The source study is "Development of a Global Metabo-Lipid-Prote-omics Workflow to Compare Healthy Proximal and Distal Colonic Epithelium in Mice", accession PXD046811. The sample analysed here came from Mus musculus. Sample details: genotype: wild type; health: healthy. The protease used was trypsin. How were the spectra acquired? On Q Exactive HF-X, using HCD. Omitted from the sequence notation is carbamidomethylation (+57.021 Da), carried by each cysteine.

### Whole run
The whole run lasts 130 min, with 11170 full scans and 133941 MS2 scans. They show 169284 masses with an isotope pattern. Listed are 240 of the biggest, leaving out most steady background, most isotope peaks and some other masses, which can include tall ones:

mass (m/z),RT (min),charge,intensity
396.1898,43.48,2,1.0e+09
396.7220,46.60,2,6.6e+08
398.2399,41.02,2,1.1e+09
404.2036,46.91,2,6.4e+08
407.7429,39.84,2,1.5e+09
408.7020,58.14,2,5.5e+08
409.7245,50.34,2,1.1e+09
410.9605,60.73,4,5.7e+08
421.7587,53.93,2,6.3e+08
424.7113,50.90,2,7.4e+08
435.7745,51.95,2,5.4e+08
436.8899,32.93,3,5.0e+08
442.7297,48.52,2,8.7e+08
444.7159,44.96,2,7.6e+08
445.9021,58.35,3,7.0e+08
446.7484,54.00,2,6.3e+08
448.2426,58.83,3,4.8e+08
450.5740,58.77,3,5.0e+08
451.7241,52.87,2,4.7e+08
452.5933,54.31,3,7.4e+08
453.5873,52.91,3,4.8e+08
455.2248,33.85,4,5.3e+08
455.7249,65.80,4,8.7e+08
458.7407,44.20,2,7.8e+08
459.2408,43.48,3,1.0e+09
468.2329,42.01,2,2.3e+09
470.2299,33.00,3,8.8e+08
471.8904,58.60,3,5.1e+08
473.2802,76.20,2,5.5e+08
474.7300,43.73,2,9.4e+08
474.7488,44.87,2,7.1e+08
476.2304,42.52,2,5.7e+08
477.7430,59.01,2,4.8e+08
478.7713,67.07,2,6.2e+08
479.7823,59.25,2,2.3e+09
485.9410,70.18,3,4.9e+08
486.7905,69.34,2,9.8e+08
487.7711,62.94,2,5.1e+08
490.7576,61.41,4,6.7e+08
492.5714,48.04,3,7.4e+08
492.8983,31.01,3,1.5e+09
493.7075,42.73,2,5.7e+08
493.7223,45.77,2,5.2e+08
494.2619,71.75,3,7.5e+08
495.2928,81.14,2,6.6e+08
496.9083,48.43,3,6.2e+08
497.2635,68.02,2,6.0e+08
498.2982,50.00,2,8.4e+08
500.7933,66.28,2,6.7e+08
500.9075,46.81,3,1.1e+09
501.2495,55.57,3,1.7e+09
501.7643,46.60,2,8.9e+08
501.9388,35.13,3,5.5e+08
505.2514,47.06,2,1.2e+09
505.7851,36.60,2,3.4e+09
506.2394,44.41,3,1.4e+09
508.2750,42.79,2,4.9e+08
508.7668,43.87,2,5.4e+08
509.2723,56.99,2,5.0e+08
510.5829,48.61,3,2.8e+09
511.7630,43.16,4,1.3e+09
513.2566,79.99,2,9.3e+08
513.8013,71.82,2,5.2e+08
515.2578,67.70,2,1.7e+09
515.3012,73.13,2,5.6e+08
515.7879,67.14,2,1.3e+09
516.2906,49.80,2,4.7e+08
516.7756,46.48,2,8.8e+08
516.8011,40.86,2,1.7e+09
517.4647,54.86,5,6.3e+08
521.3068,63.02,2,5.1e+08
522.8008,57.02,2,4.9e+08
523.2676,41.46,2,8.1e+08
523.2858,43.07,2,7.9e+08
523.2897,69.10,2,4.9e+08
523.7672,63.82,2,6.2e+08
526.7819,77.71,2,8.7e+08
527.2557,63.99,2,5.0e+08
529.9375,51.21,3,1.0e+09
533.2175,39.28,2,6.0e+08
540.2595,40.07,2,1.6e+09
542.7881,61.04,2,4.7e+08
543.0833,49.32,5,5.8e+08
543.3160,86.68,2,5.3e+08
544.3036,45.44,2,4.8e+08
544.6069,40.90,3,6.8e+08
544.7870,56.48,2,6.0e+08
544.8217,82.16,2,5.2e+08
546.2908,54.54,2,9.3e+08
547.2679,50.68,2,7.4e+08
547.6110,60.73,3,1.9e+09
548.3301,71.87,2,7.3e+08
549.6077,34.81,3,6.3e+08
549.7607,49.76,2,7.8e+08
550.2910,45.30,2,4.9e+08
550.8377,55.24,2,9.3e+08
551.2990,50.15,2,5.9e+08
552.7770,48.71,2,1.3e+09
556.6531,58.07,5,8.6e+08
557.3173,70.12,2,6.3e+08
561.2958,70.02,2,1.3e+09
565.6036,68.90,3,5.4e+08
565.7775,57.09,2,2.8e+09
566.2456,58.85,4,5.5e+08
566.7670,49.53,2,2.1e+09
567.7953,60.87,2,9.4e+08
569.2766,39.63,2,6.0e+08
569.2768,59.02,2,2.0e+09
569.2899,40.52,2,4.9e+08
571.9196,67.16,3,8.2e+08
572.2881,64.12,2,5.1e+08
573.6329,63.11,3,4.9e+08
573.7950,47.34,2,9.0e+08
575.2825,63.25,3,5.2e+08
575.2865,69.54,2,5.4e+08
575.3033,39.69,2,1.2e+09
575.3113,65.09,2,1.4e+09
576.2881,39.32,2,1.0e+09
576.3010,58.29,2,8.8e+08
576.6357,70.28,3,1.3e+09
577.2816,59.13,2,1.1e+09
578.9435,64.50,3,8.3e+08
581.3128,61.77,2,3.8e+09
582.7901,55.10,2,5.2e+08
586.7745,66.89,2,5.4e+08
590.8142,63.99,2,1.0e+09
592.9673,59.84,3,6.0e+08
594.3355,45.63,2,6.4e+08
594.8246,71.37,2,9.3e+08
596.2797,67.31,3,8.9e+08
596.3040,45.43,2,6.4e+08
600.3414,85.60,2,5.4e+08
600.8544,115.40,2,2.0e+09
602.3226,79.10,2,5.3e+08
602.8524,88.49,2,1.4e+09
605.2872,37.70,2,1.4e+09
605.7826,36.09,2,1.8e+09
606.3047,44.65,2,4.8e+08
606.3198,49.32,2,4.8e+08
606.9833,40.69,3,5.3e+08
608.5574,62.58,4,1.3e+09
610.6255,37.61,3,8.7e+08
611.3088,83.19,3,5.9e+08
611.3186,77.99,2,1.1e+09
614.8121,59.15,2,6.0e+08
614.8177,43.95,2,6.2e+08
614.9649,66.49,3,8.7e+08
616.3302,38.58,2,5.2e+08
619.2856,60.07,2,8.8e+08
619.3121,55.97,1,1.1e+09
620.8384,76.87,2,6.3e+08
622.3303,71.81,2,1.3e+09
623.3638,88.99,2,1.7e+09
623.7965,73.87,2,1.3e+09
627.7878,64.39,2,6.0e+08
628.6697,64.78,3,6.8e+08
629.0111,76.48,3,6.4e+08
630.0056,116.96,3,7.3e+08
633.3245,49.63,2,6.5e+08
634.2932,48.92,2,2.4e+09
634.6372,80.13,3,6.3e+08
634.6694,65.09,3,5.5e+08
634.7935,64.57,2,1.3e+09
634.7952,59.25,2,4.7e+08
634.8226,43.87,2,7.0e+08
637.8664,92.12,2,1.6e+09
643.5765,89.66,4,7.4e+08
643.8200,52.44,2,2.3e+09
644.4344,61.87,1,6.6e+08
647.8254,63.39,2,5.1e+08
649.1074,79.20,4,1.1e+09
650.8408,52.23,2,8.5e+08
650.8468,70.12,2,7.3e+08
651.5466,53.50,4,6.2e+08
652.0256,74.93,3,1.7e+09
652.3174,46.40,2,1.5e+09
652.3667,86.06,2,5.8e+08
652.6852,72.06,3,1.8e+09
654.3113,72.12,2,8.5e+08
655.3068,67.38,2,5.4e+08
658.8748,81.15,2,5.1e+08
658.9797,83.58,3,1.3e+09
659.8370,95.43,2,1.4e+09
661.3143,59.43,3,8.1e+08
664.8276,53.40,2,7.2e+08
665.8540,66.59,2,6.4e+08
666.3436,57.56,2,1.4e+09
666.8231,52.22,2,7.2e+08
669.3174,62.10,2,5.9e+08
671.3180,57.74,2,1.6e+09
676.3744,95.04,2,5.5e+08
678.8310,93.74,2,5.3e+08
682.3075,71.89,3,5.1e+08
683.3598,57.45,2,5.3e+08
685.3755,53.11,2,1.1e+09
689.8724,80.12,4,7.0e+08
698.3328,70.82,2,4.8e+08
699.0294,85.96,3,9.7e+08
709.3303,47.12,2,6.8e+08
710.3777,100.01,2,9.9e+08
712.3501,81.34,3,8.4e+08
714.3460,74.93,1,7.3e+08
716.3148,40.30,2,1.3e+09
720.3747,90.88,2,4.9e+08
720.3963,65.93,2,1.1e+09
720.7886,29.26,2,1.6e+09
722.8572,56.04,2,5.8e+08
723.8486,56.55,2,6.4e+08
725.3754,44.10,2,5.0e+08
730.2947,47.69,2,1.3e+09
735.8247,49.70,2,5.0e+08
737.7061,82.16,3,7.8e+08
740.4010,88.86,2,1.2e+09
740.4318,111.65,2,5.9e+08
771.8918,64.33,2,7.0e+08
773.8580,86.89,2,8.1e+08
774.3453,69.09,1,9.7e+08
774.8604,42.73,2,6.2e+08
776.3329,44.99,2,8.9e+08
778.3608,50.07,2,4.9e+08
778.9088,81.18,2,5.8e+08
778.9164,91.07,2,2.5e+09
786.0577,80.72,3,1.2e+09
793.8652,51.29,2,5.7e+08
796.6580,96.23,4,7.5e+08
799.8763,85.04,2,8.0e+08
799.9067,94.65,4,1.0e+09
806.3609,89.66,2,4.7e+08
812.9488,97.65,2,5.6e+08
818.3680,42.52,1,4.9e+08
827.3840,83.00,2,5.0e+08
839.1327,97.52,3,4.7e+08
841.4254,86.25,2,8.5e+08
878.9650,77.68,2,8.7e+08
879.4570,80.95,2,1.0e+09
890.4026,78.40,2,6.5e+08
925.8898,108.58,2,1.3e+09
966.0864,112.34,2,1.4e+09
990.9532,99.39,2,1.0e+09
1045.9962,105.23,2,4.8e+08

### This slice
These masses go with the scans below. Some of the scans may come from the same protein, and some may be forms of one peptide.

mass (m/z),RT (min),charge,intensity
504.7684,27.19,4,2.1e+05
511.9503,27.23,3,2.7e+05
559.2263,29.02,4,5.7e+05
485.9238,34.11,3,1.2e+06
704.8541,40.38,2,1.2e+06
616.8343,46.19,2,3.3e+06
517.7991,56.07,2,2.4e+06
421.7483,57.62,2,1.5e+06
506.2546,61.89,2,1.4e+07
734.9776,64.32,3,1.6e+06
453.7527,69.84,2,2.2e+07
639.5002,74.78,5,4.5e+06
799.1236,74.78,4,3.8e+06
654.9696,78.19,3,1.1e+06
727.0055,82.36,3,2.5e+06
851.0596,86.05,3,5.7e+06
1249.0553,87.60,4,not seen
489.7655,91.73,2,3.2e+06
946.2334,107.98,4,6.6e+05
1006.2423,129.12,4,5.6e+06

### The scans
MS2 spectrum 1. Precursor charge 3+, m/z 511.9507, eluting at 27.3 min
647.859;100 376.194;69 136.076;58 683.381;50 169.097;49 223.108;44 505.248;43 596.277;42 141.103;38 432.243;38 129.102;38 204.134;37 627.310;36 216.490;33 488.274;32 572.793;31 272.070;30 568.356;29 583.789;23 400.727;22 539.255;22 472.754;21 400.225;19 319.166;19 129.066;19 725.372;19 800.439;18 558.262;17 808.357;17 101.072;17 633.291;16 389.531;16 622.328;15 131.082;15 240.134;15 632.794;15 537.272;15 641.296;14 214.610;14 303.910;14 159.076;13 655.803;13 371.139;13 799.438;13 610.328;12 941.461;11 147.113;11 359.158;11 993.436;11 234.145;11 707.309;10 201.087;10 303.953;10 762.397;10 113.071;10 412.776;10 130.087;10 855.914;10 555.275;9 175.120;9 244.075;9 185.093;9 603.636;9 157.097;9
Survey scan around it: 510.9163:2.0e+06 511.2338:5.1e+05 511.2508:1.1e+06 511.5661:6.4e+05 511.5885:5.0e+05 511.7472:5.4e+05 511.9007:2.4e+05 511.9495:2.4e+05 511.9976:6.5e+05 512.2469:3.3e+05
Proposed peptides:
1. APAPEEDKKPKPAR (confidence 0.70)
2. something unlisted (confidence 0.30)
Fragment annotation: 647.859: y11++, 683.381: y12++, 169.097: b2, 141.103: a2, 432.243: y11+++, 488.274: y13+++, 568.356: y5, 240.134: b3, 412.776: y7++, 175.120: y1

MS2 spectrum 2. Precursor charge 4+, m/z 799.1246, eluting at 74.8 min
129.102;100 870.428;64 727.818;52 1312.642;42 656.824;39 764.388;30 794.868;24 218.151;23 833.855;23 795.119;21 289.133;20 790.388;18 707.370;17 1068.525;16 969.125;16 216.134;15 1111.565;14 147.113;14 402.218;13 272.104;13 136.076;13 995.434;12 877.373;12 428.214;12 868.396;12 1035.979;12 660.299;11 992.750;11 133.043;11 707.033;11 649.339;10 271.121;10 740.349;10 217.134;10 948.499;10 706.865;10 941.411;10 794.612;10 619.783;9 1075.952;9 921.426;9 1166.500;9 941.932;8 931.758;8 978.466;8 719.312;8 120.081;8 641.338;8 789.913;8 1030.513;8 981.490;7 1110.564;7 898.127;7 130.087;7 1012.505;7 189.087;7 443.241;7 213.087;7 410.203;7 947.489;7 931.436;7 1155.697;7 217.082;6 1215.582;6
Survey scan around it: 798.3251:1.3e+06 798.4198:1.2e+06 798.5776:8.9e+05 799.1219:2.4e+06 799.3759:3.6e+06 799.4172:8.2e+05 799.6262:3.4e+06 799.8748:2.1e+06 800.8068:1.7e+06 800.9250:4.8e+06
Proposed peptides:
1. CKLEEMGFKDTDPDSKPFSLQETYEAK (confidence 0.99)
Fragment annotation: 129.102: y1-H2O, 870.428: y15++, 727.818: b12++, 1312.642: y11, 656.824: y11++, 764.388: y13++, 794.868: p-NH3++++, 218.151: y2, 833.855: b14++, 795.119: p-NH3++++ isotope, 289.133: b2, 1068.525: y9, 969.125: y25+++, 216.134: internal SK, 147.113: y1, 402.218: b3, 272.104: b2-NH3, 136.076: immonium Y, 995.434: b8, 877.373: b15++, 428.214: internal PDSK, 868.396: y7, 1035.979: y18++, 660.299: b5, 133.043: a1, 271.121: b2-H2O, 740.349: y6, 941.411: b16++, 794.612: p-H2O++++, 619.783: b10++, 978.466: y17++, 719.312: b12-NH3++, 120.081: immonium F, 981.490: y8, 130.087: y1-NH3, 189.087: internal DT-CO, 213.087: internal DP, 931.436: y24+++, 217.082: internal DT, 1215.582: y10

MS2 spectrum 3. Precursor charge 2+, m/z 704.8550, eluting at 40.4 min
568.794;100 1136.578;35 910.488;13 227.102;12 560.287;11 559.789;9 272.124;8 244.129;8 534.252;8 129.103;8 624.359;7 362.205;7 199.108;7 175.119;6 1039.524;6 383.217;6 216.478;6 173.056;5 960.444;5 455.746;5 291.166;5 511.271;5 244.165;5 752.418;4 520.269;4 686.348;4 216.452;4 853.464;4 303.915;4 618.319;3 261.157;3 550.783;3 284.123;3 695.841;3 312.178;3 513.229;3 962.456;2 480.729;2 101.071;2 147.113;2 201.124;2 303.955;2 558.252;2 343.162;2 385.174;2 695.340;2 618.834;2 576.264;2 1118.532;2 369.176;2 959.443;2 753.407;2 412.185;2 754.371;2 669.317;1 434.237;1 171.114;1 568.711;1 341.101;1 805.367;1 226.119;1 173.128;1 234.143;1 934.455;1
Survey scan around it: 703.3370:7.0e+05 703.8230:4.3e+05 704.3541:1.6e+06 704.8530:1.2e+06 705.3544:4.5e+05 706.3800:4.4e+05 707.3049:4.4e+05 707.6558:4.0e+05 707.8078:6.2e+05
Proposed peptides: unknown

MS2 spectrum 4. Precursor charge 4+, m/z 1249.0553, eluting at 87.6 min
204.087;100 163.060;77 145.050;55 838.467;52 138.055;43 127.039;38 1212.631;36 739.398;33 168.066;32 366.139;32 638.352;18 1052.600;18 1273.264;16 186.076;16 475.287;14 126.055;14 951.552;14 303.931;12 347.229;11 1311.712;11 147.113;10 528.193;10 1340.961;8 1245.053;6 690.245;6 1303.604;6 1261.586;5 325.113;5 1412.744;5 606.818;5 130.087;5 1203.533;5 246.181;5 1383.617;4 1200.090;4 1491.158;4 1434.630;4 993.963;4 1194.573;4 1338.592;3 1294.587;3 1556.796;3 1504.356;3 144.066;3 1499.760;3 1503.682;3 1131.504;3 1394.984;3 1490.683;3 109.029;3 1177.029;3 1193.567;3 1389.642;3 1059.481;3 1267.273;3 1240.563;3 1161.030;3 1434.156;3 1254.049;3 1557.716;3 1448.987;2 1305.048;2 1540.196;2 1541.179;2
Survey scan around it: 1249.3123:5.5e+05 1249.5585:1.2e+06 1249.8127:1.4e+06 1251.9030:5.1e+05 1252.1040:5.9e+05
Proposed peptides:
1. RKDIN[Glycan:HexNAc2Hex6]STAQNVMFYDMGSGSTVCTIVTYQTVK (confidence 0.90)
Fragment annotation: 204.087: HexNAc, 838.467: y7, 138.055: HexNAc fragment, 1212.631: y10, 739.398: y6, 168.066: HexNAc-2H2O, 366.139: HexHexNAc, 638.352: y5, 1052.600: y9, 1273.264: Y1+++, 186.076: HexNAc-H2O, 475.287: y4, 951.552: y8, 347.229: y3, 147.113: y1, 528.193: Hex2HexNAc, 1340.961: Y2+++, 1412.744: y12, 606.818: y10++, 130.087: y1-NH3, 246.181: y2, 1556.796: y14, 144.066: HexNAc fragment, 1394.984: Y3+++

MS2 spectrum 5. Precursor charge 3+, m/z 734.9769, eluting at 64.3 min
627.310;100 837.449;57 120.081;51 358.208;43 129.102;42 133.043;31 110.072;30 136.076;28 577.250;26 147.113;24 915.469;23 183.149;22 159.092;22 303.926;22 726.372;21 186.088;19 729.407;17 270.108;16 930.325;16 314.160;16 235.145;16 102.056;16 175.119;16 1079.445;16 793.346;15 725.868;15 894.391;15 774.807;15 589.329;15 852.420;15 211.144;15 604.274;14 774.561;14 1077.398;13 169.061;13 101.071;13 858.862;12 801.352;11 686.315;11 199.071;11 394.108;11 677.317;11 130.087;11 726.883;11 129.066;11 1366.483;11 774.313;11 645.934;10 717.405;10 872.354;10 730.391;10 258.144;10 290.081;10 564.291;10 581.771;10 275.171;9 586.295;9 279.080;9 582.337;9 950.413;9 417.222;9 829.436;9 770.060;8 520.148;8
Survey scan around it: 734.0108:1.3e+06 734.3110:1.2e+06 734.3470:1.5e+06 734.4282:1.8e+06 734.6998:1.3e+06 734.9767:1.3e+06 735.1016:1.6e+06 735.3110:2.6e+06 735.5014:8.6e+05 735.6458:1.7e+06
Proposed peptides:
1. GFNHPCGCFCEPLPGDPNK (confidence 0.90)
Fragment annotation: 627.310: y6, 837.449: y8, 120.081: immonium F, 358.208: y3, 129.102: y1-H2O, 133.043: immonium C(cam), 110.072: immonium H, 147.113: y1, 270.108: internal PGD, 930.325: b8, 314.160: y6++, 102.056: immonium E, 1077.398: b9, 130.087: y1-NH3, 1366.483: b11

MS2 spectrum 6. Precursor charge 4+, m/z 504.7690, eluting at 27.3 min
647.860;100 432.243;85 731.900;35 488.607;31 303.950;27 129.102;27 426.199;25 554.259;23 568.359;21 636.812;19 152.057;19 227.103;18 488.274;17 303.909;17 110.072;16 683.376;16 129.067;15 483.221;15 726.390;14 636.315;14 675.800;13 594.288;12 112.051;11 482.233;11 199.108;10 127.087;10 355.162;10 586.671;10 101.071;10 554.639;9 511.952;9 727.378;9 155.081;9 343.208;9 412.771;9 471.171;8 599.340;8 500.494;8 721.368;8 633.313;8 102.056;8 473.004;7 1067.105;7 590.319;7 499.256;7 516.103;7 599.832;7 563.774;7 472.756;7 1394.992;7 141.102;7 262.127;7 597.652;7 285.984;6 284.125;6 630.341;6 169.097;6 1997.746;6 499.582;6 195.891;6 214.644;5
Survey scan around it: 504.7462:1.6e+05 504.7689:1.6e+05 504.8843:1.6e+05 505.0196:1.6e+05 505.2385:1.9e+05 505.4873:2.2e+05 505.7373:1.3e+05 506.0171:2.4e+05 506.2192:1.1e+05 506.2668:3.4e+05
Proposed peptides:
1. AGPEGAAPAPEEDKKPKPAR (confidence 0.99)
Fragment annotation: 647.860: y11++, 432.243: y11+++, 731.900: y13++, 426.199: internal PEGAA, 554.259: b7, 568.359: y5, 227.103: internal PE, 488.274: y13+++, 683.376: y12++, 129.067: b2, 483.221: b6, 199.108: internal PE-CO, 127.087: internal GP-CO, 355.162: b4, 101.071: a2, 554.639: y16+++, 511.952: y14+++, 155.081: internal GP, 343.208: y3, 471.171: internal PEED, 599.340: y10++, 102.056: immonium E, 473.004: y18++++ isotope, 472.756: y18++++, 141.102: internal AP-CO, 597.652: y17+++, 284.125: internal GPE, 169.097: internal AP

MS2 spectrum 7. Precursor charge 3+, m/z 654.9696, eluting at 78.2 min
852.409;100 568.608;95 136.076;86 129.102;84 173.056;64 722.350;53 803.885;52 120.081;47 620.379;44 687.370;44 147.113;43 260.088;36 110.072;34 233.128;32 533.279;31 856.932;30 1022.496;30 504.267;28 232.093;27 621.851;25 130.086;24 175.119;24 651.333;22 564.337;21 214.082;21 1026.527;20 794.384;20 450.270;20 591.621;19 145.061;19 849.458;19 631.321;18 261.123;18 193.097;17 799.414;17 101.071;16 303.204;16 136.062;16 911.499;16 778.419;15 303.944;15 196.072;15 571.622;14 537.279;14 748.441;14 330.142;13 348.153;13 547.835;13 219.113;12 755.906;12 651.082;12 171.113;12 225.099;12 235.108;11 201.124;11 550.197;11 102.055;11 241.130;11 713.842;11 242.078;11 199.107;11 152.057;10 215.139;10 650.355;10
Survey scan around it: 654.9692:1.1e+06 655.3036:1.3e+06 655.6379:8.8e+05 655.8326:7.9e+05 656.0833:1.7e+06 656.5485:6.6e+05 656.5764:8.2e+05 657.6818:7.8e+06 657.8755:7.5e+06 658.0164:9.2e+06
Proposed peptides:
1. DGSPYCEKDYQGLFGVK (confidence 0.99)
Fragment annotation: 852.409: y14++, 568.608: y14+++, 136.076: immonium Y, 129.102: y1-H2O, 173.056: b2, 722.350: y12++, 803.885: y13++, 120.081: immonium F, 620.379: y6, 147.113: y1, 260.088: b3, 233.128: internal PY-CO, 232.093: a3, 130.086: y1-NH3, 1026.527: y9, 450.270: y4, 145.061: a2, 261.123: internal PY, 101.071: immonium Q, 303.204: y3, 911.499: y8, 748.441: y7, 171.113: internal GL, 550.197: internal PYCE, 102.055: immonium E, 713.842: y12-NH3++, 242.078: b3-H2O

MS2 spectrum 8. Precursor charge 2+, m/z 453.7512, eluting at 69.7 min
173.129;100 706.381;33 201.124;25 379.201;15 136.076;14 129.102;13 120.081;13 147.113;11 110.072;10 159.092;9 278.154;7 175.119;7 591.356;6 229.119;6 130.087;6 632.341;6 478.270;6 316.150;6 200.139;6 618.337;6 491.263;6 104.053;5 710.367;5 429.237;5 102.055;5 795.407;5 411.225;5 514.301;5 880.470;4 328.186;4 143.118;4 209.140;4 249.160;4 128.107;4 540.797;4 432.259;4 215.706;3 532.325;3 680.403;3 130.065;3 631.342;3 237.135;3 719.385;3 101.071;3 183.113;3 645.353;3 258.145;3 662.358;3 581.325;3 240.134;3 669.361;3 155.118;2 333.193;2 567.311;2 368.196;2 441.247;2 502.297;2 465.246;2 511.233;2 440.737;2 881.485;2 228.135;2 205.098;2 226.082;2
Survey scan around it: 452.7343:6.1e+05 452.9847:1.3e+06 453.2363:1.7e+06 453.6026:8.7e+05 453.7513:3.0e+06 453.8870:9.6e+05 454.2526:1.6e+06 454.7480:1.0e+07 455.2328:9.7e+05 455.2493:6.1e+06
Proposed peptides:
1. SLDLVTMK (confidence 0.99)
Fragment annotation: 173.129: a2, 706.381: y6, 201.124: b2, 379.201: y3, 129.102: y1-H2O, 147.113: y1, 278.154: y2, 591.356: y5, 229.119: internal LD, 130.087: y1-NH3, 478.270: y4, 316.150: b3, 104.053: immonium M, 429.237: b4, 411.225: b4-H2O, 328.186: internal DLV, 183.113: b2-H2O

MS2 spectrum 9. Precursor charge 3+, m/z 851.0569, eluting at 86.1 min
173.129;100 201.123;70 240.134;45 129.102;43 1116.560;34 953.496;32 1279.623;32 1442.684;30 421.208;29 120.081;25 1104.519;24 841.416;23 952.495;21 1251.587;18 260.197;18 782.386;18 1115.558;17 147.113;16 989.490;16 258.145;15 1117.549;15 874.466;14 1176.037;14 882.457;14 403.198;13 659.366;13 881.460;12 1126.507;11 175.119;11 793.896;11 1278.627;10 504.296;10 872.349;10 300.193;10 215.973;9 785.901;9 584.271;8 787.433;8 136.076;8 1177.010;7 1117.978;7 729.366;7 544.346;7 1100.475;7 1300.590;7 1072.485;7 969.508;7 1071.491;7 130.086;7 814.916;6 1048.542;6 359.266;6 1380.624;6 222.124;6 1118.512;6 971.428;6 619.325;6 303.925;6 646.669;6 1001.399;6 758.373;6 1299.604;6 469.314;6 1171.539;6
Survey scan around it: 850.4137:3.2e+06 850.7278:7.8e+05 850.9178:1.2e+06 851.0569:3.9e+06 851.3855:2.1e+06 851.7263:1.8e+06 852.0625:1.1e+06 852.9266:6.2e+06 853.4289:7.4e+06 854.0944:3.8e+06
Proposed peptides: unassigned
Some peaks fit a peptide that may have been co-isolated: EKYYYAVYDMVVR, charge 2, m/z 849.91; its peaks: 175.119: y1, 258.145: b2, 421.208: b3, 504.296: y4, 584.271: b4, 619.325: y5, 782.386: y6, 881.460: y7, 952.495: y8, 1115.558: y9, 1278.627: y10

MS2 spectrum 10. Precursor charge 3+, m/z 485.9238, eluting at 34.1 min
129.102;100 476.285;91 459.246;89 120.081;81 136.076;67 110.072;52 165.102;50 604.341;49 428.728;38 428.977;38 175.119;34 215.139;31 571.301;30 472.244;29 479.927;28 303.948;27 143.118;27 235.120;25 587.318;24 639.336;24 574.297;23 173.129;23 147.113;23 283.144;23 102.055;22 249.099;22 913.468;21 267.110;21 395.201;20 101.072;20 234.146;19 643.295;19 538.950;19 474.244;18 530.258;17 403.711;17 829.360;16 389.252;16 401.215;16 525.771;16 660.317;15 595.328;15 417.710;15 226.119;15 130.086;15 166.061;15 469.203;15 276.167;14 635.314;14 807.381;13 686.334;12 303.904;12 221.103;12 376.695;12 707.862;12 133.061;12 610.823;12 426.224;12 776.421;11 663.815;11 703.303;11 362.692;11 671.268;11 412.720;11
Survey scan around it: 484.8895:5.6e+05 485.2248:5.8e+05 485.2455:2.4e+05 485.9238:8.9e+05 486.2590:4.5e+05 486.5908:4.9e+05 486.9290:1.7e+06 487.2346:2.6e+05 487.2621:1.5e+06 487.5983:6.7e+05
Proposed peptides:
1. EHTKENLQSITR (confidence 0.99)
Fragment annotation: 476.285: y4, 110.072: immonium H, 604.341: y5, 175.119: y1, 472.244: y8-NH3++, 479.927: p-H2O+++, 587.318: y5-NH3, 102.055: a1, 249.099: b2-H2O, 267.110: b2, 101.072: immonium Q, 389.252: y3, 595.328: y10++, 417.710: b7-H2O++, 276.167: y2

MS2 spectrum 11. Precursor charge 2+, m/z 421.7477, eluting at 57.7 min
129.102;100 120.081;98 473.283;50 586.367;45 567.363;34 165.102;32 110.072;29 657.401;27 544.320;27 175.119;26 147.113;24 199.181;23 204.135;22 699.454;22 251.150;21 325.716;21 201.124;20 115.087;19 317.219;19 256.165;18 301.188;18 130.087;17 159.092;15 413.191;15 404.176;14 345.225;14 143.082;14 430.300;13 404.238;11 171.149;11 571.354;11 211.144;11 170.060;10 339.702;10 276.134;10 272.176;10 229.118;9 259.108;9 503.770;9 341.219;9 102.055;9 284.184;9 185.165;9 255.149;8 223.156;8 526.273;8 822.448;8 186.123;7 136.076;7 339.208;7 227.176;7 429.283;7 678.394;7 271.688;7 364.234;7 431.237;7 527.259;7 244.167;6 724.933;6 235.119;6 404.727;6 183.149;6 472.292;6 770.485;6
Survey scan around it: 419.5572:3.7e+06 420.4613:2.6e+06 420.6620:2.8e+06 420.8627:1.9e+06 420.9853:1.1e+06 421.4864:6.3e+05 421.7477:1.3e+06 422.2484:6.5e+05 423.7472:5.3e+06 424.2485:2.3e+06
Proposed peptides:
1. FQHLLGK (confidence 0.98)
Fragment annotation: 129.102: y1-H2O, 120.081: immonium F, 567.363: y5, 110.072: immonium H, 147.113: y1, 204.135: y2, 317.219: y3, 130.087: y1-NH3, 413.191: b3, 430.300: y4, 339.702: y6-NH3++, 276.134: b2, 259.108: b2-NH3, 284.184: y5++, 526.273: b4, 186.123: y2-H2O, 678.394: y6-NH3, 364.234: internal HLL

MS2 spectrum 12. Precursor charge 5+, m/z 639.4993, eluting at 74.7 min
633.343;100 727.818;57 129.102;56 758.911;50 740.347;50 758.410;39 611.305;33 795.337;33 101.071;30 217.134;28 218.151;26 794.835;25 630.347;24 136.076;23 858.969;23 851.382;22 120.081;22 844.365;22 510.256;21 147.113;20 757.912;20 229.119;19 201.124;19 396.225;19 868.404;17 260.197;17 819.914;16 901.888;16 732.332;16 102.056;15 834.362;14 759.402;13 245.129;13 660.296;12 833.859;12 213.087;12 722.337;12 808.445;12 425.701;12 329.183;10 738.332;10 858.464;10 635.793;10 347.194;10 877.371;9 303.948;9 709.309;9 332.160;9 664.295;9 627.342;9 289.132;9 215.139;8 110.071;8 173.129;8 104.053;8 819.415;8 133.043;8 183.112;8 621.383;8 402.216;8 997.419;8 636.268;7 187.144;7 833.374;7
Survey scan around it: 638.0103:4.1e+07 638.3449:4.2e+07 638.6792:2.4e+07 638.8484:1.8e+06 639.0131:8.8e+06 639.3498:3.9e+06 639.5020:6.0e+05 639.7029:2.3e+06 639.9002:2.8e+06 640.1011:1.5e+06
The same neutral mass as scan 2, at another charge and at about the same time. Recurring here: that scan's b5, b12++, b14++, b15++, y1, y2, y6 and y7.
Proposed peptides:
1. CKLEEMGFKDTDPDSKPFSLQETYEAK (confidence 0.99)
Fragment annotation: 727.818: b12++, 129.102: y1-H2O, 740.347: y6, 611.305: y5, 101.071: immonium Q, 218.151: y2, 136.076: immonium Y, 851.382: y7-NH3, 120.081: immonium F, 510.256: y4, 147.113: y1, 201.124: y2-NH3, 868.404: y7, 102.056: immonium E, 834.362: b14++ isotope, 660.296: b5, 833.859: b14++, 722.337: y6-H2O, 425.701: y7-H2O++, 329.183: y3-H2O, 738.332: b19+++, 347.194: y3, 877.371: b15++, 332.160: internal PFS, 289.132: b2, 104.053: immonium M, 133.043: a1, 402.216: b3

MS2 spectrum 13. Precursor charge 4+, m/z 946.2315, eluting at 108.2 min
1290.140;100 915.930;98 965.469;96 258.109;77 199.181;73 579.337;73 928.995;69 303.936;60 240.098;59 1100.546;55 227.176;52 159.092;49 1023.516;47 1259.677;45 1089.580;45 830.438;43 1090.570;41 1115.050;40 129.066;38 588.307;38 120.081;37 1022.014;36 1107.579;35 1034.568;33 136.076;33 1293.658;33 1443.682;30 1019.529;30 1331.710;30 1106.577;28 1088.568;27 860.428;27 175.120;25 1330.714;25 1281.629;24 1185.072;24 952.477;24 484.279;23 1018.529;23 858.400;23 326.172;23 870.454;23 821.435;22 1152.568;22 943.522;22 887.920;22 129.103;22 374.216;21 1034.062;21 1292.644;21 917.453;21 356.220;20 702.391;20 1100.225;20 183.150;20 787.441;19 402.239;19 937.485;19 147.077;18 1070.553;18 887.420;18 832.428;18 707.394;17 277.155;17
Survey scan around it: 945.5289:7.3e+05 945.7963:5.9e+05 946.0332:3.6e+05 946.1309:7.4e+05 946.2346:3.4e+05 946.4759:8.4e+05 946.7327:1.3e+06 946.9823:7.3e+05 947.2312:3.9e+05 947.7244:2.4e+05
Proposed peptides:
1. LIEQPELASKVDMVWIVGGSSVYQEAMNQPGHLR (confidence 0.90)
Fragment annotation: 915.930: y17++, 965.469: y18++, 199.181: a2, 579.337: y5, 227.176: b2, 159.092: immonium W, 1023.516: y9, 1115.050: y20++, 1022.014: y19++, 136.076: immonium Y, 1443.682: y12, 175.120: y1, 952.477: y8, 484.279: b4, 870.454: b15++, 821.435: y7, 1152.568: y10, 887.920: y16++ isotope, 356.220: b3, 1100.225: y30+++, 887.420: y16++, 707.394: y6

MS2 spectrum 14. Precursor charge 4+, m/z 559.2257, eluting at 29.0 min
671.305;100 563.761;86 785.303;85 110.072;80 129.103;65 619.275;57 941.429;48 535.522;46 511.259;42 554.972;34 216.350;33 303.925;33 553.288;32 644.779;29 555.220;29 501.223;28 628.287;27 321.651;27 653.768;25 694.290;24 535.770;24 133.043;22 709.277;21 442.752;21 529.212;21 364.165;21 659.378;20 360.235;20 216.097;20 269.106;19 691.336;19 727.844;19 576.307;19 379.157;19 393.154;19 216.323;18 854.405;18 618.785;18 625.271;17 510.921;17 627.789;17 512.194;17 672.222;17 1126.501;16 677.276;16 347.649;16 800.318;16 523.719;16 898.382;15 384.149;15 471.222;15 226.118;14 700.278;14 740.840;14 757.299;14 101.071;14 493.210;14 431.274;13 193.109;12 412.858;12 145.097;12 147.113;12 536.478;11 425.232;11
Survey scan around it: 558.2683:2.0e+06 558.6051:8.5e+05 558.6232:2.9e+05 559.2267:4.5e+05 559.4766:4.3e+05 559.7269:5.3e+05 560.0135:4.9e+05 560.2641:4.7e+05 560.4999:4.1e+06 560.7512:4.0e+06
Proposed peptides:
1. HMENCKQEMFTCHHCGK (confidence 0.99)
Fragment annotation: 110.072: immonium H, 129.103: y1-H2O, 554.972: p-NH3++++, 555.220: p-NH3++++ isotope, 501.223: y4, 653.768: y10++, 133.043: immonium C(cam), 709.277: y11-NH3++, 529.212: b8++, 364.165: y3, 269.106: b2, 512.194: b4, 672.222: b5, 800.318: b6, 523.719: y8++, 101.071: immonium Q, 147.113: y1

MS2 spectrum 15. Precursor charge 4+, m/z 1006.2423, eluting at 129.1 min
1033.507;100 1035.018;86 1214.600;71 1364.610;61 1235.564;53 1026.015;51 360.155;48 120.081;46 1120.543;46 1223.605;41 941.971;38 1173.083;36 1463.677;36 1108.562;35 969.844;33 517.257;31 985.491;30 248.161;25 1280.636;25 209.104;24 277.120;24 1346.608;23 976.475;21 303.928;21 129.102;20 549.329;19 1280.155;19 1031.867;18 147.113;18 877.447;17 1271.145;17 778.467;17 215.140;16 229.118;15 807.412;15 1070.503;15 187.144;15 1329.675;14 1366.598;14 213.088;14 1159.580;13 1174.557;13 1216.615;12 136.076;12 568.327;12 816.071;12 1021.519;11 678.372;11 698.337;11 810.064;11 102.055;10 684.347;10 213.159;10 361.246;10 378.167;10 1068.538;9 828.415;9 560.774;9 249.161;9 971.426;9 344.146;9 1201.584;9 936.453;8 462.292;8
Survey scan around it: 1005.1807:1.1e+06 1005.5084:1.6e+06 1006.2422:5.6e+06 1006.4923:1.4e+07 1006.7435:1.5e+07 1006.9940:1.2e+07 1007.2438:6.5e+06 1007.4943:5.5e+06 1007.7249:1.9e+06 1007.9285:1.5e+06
Proposed peptides:
1. AHFNLDESGVLSLDRVESVFETLVEDSPEEESTLTK (confidence 0.99)
Fragment annotation: 1033.507: y9, 1035.018: b19++, 1214.600: b22-H2O++, 1364.610: y12, 1235.564: y11, 1026.015: b19-H2O++, 360.155: internal FET-H2O, 120.081: immonium F, 1120.543: y10, 1223.605: b22++, 941.971: b17++, 1173.083: b21++, 1463.677: y13, 1108.562: b20++, 517.257: y9++, 985.491: b18++, 248.161: y2, 209.104: b2, 277.120: internal FE, 1346.608: y12-H2O, 976.475: b18-H2O++, 129.102: y1-H2O, 549.329: y5, 1280.155: b23++, 147.113: y1, 877.447: b16++, 1271.145: b23-H2O++, 215.140: internal TL, 229.118: internal LD, 807.412: y7, 1070.503: b10, 187.144: internal TL-CO, 1329.675: b24++, 816.071: b22+++, 678.372: y6, 698.337: b6, 102.055: immonium E, 213.159: internal VL, 361.246: y3, 378.167: internal FET, 560.774: y10++, 971.426: b9, 344.146: internal VED, 936.453: y8, 462.292: y4

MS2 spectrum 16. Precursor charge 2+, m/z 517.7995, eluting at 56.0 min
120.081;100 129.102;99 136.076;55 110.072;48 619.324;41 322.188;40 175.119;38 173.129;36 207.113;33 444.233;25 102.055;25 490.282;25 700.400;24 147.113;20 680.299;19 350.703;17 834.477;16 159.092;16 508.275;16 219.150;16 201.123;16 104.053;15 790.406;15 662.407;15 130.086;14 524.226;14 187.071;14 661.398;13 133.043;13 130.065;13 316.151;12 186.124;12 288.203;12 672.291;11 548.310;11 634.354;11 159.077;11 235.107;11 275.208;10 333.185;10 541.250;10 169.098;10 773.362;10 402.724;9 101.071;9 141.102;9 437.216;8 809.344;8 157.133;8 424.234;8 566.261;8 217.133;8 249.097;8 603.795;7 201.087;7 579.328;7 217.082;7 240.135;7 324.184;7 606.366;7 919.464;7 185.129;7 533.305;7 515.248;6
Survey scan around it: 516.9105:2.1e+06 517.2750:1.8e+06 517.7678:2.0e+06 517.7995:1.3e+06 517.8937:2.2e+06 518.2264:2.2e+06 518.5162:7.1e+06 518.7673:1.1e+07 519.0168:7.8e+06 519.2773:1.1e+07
Relative to scan 8, the neutral mass is about 128.10 Da heavier. Shared peaks include scan 8's b2, b3 and y1. Shifted by that mass: that scan's y4 to 606.366 (y5 here), y6 to 834.477 (y7 here).
Proposed peptides:
1. SLDLVTMKK (confidence 0.90)
Fragment annotation: 129.102: y1-H2O, 173.129: a2, 147.113: y1, 834.477: y7, 201.123: b2, 104.053: immonium M, 130.086: y1-NH3, 316.151: b3, 275.208: y2, 606.366: y5
Apparently also in the isolation window: QHAFGMAENEDFR, charge 3, m/z 517.89; its peaks: 175.119: y1, 322.188: y2, 437.216: y3, 541.250: b5, 566.261: y4, 672.291: b6, 680.299: y5, 809.344: y6

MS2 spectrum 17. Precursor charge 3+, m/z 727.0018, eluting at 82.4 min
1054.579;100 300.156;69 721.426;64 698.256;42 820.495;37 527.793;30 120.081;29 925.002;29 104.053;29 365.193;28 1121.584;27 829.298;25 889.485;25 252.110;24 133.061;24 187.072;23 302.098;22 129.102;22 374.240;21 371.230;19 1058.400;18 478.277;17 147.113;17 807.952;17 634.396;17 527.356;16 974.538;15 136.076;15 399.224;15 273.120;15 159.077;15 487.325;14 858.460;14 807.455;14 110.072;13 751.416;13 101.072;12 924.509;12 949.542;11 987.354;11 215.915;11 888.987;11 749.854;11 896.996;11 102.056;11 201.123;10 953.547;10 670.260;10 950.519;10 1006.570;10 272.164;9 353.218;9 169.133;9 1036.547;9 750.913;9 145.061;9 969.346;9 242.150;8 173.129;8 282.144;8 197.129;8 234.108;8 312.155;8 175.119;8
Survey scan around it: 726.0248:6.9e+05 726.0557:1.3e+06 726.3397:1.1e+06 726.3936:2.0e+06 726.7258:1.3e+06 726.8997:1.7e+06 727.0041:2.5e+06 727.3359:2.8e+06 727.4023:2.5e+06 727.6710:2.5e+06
Proposed peptides:
1. CEHDGVMTGAN[Deamidated]GEVSFINIK (confidence 0.95)
Fragment annotation: 721.426: y6, 698.256: b6, 820.495: y7, 120.081: immonium F, 104.053: immonium M, 1121.584: y10, 829.298: b7, 302.098: internal N[Deamidated]GE, 129.102: y1-H2O, 374.240: y3, 1058.400: b10, 147.113: y1, 634.396: y5, 487.325: y4, 110.072: immonium H, 949.542: y8, 102.056: immonium E, 670.260: a6

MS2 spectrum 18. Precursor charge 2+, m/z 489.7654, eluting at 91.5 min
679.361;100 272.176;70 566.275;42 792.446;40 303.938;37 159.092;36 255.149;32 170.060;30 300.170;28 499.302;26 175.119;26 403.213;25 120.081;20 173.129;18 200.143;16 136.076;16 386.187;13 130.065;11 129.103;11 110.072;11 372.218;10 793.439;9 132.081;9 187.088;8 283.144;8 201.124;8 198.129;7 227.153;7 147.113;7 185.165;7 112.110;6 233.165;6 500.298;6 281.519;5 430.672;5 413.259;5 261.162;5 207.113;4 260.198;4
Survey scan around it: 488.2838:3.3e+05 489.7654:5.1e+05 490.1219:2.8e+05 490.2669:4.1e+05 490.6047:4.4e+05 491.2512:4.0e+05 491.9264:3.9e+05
Proposed peptides:
1. WLLYPMR (confidence 0.99)
Fragment annotation: 679.361: y5, 272.176: a2, 566.275: y4, 792.446: y6, 159.092: immonium W, 300.170: b2, 175.119: y1, 403.213: y3, 136.076: immonium Y, 386.187: y3-NH3, 413.259: b3

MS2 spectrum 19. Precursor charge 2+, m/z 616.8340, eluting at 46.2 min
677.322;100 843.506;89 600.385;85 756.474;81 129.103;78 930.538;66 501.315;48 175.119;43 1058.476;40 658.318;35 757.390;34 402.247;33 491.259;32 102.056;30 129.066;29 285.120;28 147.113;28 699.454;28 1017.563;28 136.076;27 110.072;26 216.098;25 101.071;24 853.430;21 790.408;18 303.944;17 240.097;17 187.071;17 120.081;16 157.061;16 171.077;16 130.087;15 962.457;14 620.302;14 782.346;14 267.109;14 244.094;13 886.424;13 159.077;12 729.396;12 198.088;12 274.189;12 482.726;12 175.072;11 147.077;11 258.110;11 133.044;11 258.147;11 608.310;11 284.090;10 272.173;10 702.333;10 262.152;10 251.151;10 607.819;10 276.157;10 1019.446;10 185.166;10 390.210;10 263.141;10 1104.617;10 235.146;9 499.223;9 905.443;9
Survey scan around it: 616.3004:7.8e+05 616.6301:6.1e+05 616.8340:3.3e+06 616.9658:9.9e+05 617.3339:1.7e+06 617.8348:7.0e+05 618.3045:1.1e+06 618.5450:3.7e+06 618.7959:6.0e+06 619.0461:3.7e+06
Proposed peptides:
1. GASSSSGVVVQVR (confidence 0.99)
Fragment annotation: 843.506: y8, 600.385: y5, 756.474: y7, 930.538: y9, 501.315: y4, 175.119: y1, 402.247: y3, 129.066: b2, 285.120: b4-H2O, 699.454: y6, 1017.563: y10, 216.098: b3, 101.071: a2, 157.061: internal SS-H2O, 159.077: internal AS, 198.088: b3-H2O, 274.189: y2, 175.072: internal SS, 147.077: internal SS-CO
Apparently also in the isolation window: LRSEDGVEGDLGETQSR, charge 3, m/z 616.63; its peaks: 262.152: y2, 390.210: y3, 491.259: y4, 620.302: y5, 658.318: b6, 677.322: y6, 757.390: b7, 790.408: y7, 886.424: b8, 962.457: y9, 1058.476: b10

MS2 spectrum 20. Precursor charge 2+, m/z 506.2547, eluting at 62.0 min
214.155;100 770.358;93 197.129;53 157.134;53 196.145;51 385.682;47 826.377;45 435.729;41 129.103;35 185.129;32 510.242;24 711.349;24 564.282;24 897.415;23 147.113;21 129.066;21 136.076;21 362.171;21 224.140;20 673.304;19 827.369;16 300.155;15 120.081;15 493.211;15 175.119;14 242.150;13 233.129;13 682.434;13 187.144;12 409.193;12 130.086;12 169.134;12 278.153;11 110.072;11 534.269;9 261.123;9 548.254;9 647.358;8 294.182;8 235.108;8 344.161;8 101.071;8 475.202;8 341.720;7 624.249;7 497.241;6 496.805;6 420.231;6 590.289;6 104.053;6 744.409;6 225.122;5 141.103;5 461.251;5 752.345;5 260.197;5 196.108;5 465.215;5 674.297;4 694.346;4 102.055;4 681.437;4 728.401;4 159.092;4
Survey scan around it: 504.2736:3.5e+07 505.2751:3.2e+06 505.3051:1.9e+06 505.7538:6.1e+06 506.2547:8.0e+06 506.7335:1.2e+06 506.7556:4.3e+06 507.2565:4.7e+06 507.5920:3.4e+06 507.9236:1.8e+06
Proposed peptides:
1. QIPYTMMK (confidence 0.99)
Fragment annotation: 214.155: a2, 770.358: y6, 385.682: y6++, 129.103: y1-H2O, 510.242: y4, 147.113: y1, 136.076: immonium Y, 362.171: internal PYT, 224.140: b2-H2O, 673.304: y5, 493.211: y4-NH3, 242.150: b2, 409.193: y3, 130.086: y1-NH3, 278.153: y2, 261.123: y2-NH3, 344.161: internal PYT-H2O, 101.071: a1, 624.249: internal PYTMM, 104.053: immonium M, 225.122: b2-NH3, 752.345: y6-H2O

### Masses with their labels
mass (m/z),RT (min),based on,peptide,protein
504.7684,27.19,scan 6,AGPEGAAPAPEEDKKPKPAR,Hyou1
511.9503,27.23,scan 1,APAPEEDKKPKPAR (uncertain),"Hyou1, if the peptide is right"
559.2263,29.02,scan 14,HMENCKQEMFTCHHCGK,Znf512
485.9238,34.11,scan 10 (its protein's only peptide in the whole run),EHTKENLQSITR,Rgs3 (rests on one peptide)
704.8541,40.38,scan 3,unknown,-
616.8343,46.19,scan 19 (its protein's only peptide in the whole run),GASSSSGVVVQVR,Stum (rests on one peptide)
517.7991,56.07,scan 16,SLDLVTMKK,Septin11 (or a close relative)
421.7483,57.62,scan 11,FQHLLGK,Hyou1
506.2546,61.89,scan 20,QIPYTMMK,Slc25a3
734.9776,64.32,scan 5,GFNHPCGCFCEPLPGDPNK,Stard5
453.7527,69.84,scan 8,SLDLVTMK,Septin11 (or a close relative)
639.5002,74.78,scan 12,CKLEEMGFKDTDPDSKPFSLQETYEAK,Septin11 (or a close relative)
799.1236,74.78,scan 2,CKLEEMGFKDTDPDSKPFSLQETYEAK,Septin11 (or a close relative)
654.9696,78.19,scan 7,DGSPYCEKDYQGLFGVK,Ablim1
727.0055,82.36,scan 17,CEHDGVMTGAN[Deamidated]GEVSFINIK,Eif3d
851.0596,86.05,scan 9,unknown,-
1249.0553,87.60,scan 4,RKDIN[Glycan:HexNAc2Hex6]STAQNVMFYDMGSGSTVCTIVTYQTVK,Hyou1
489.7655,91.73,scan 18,WLLYPMR,Itga7
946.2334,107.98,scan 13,LIEQPELASKVDMVWIVGGSSVYQEAMNQPGHLR,Dhfr
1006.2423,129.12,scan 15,AHFNLDESGVLSLDRVESVFETLVEDSPEEESTLTK,Hyou1

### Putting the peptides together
- Scans 2, 8, 12 and 16: 3 peptides of Septin-11 (Septin11, Q8C1B7). These scans cover residues 163-171 and 300-326 of its 431 residues. Each could also come from a close relative.
- Scans 4, 6, 11 and 15: 4 peptides of Hypoxia up-regulated protein 1 (Hyou1, Q9JKR6). These scans cover residues 100-106, 218-249, 541-576 and 672-691 of its 999 residues. Scan 1 may belong here too.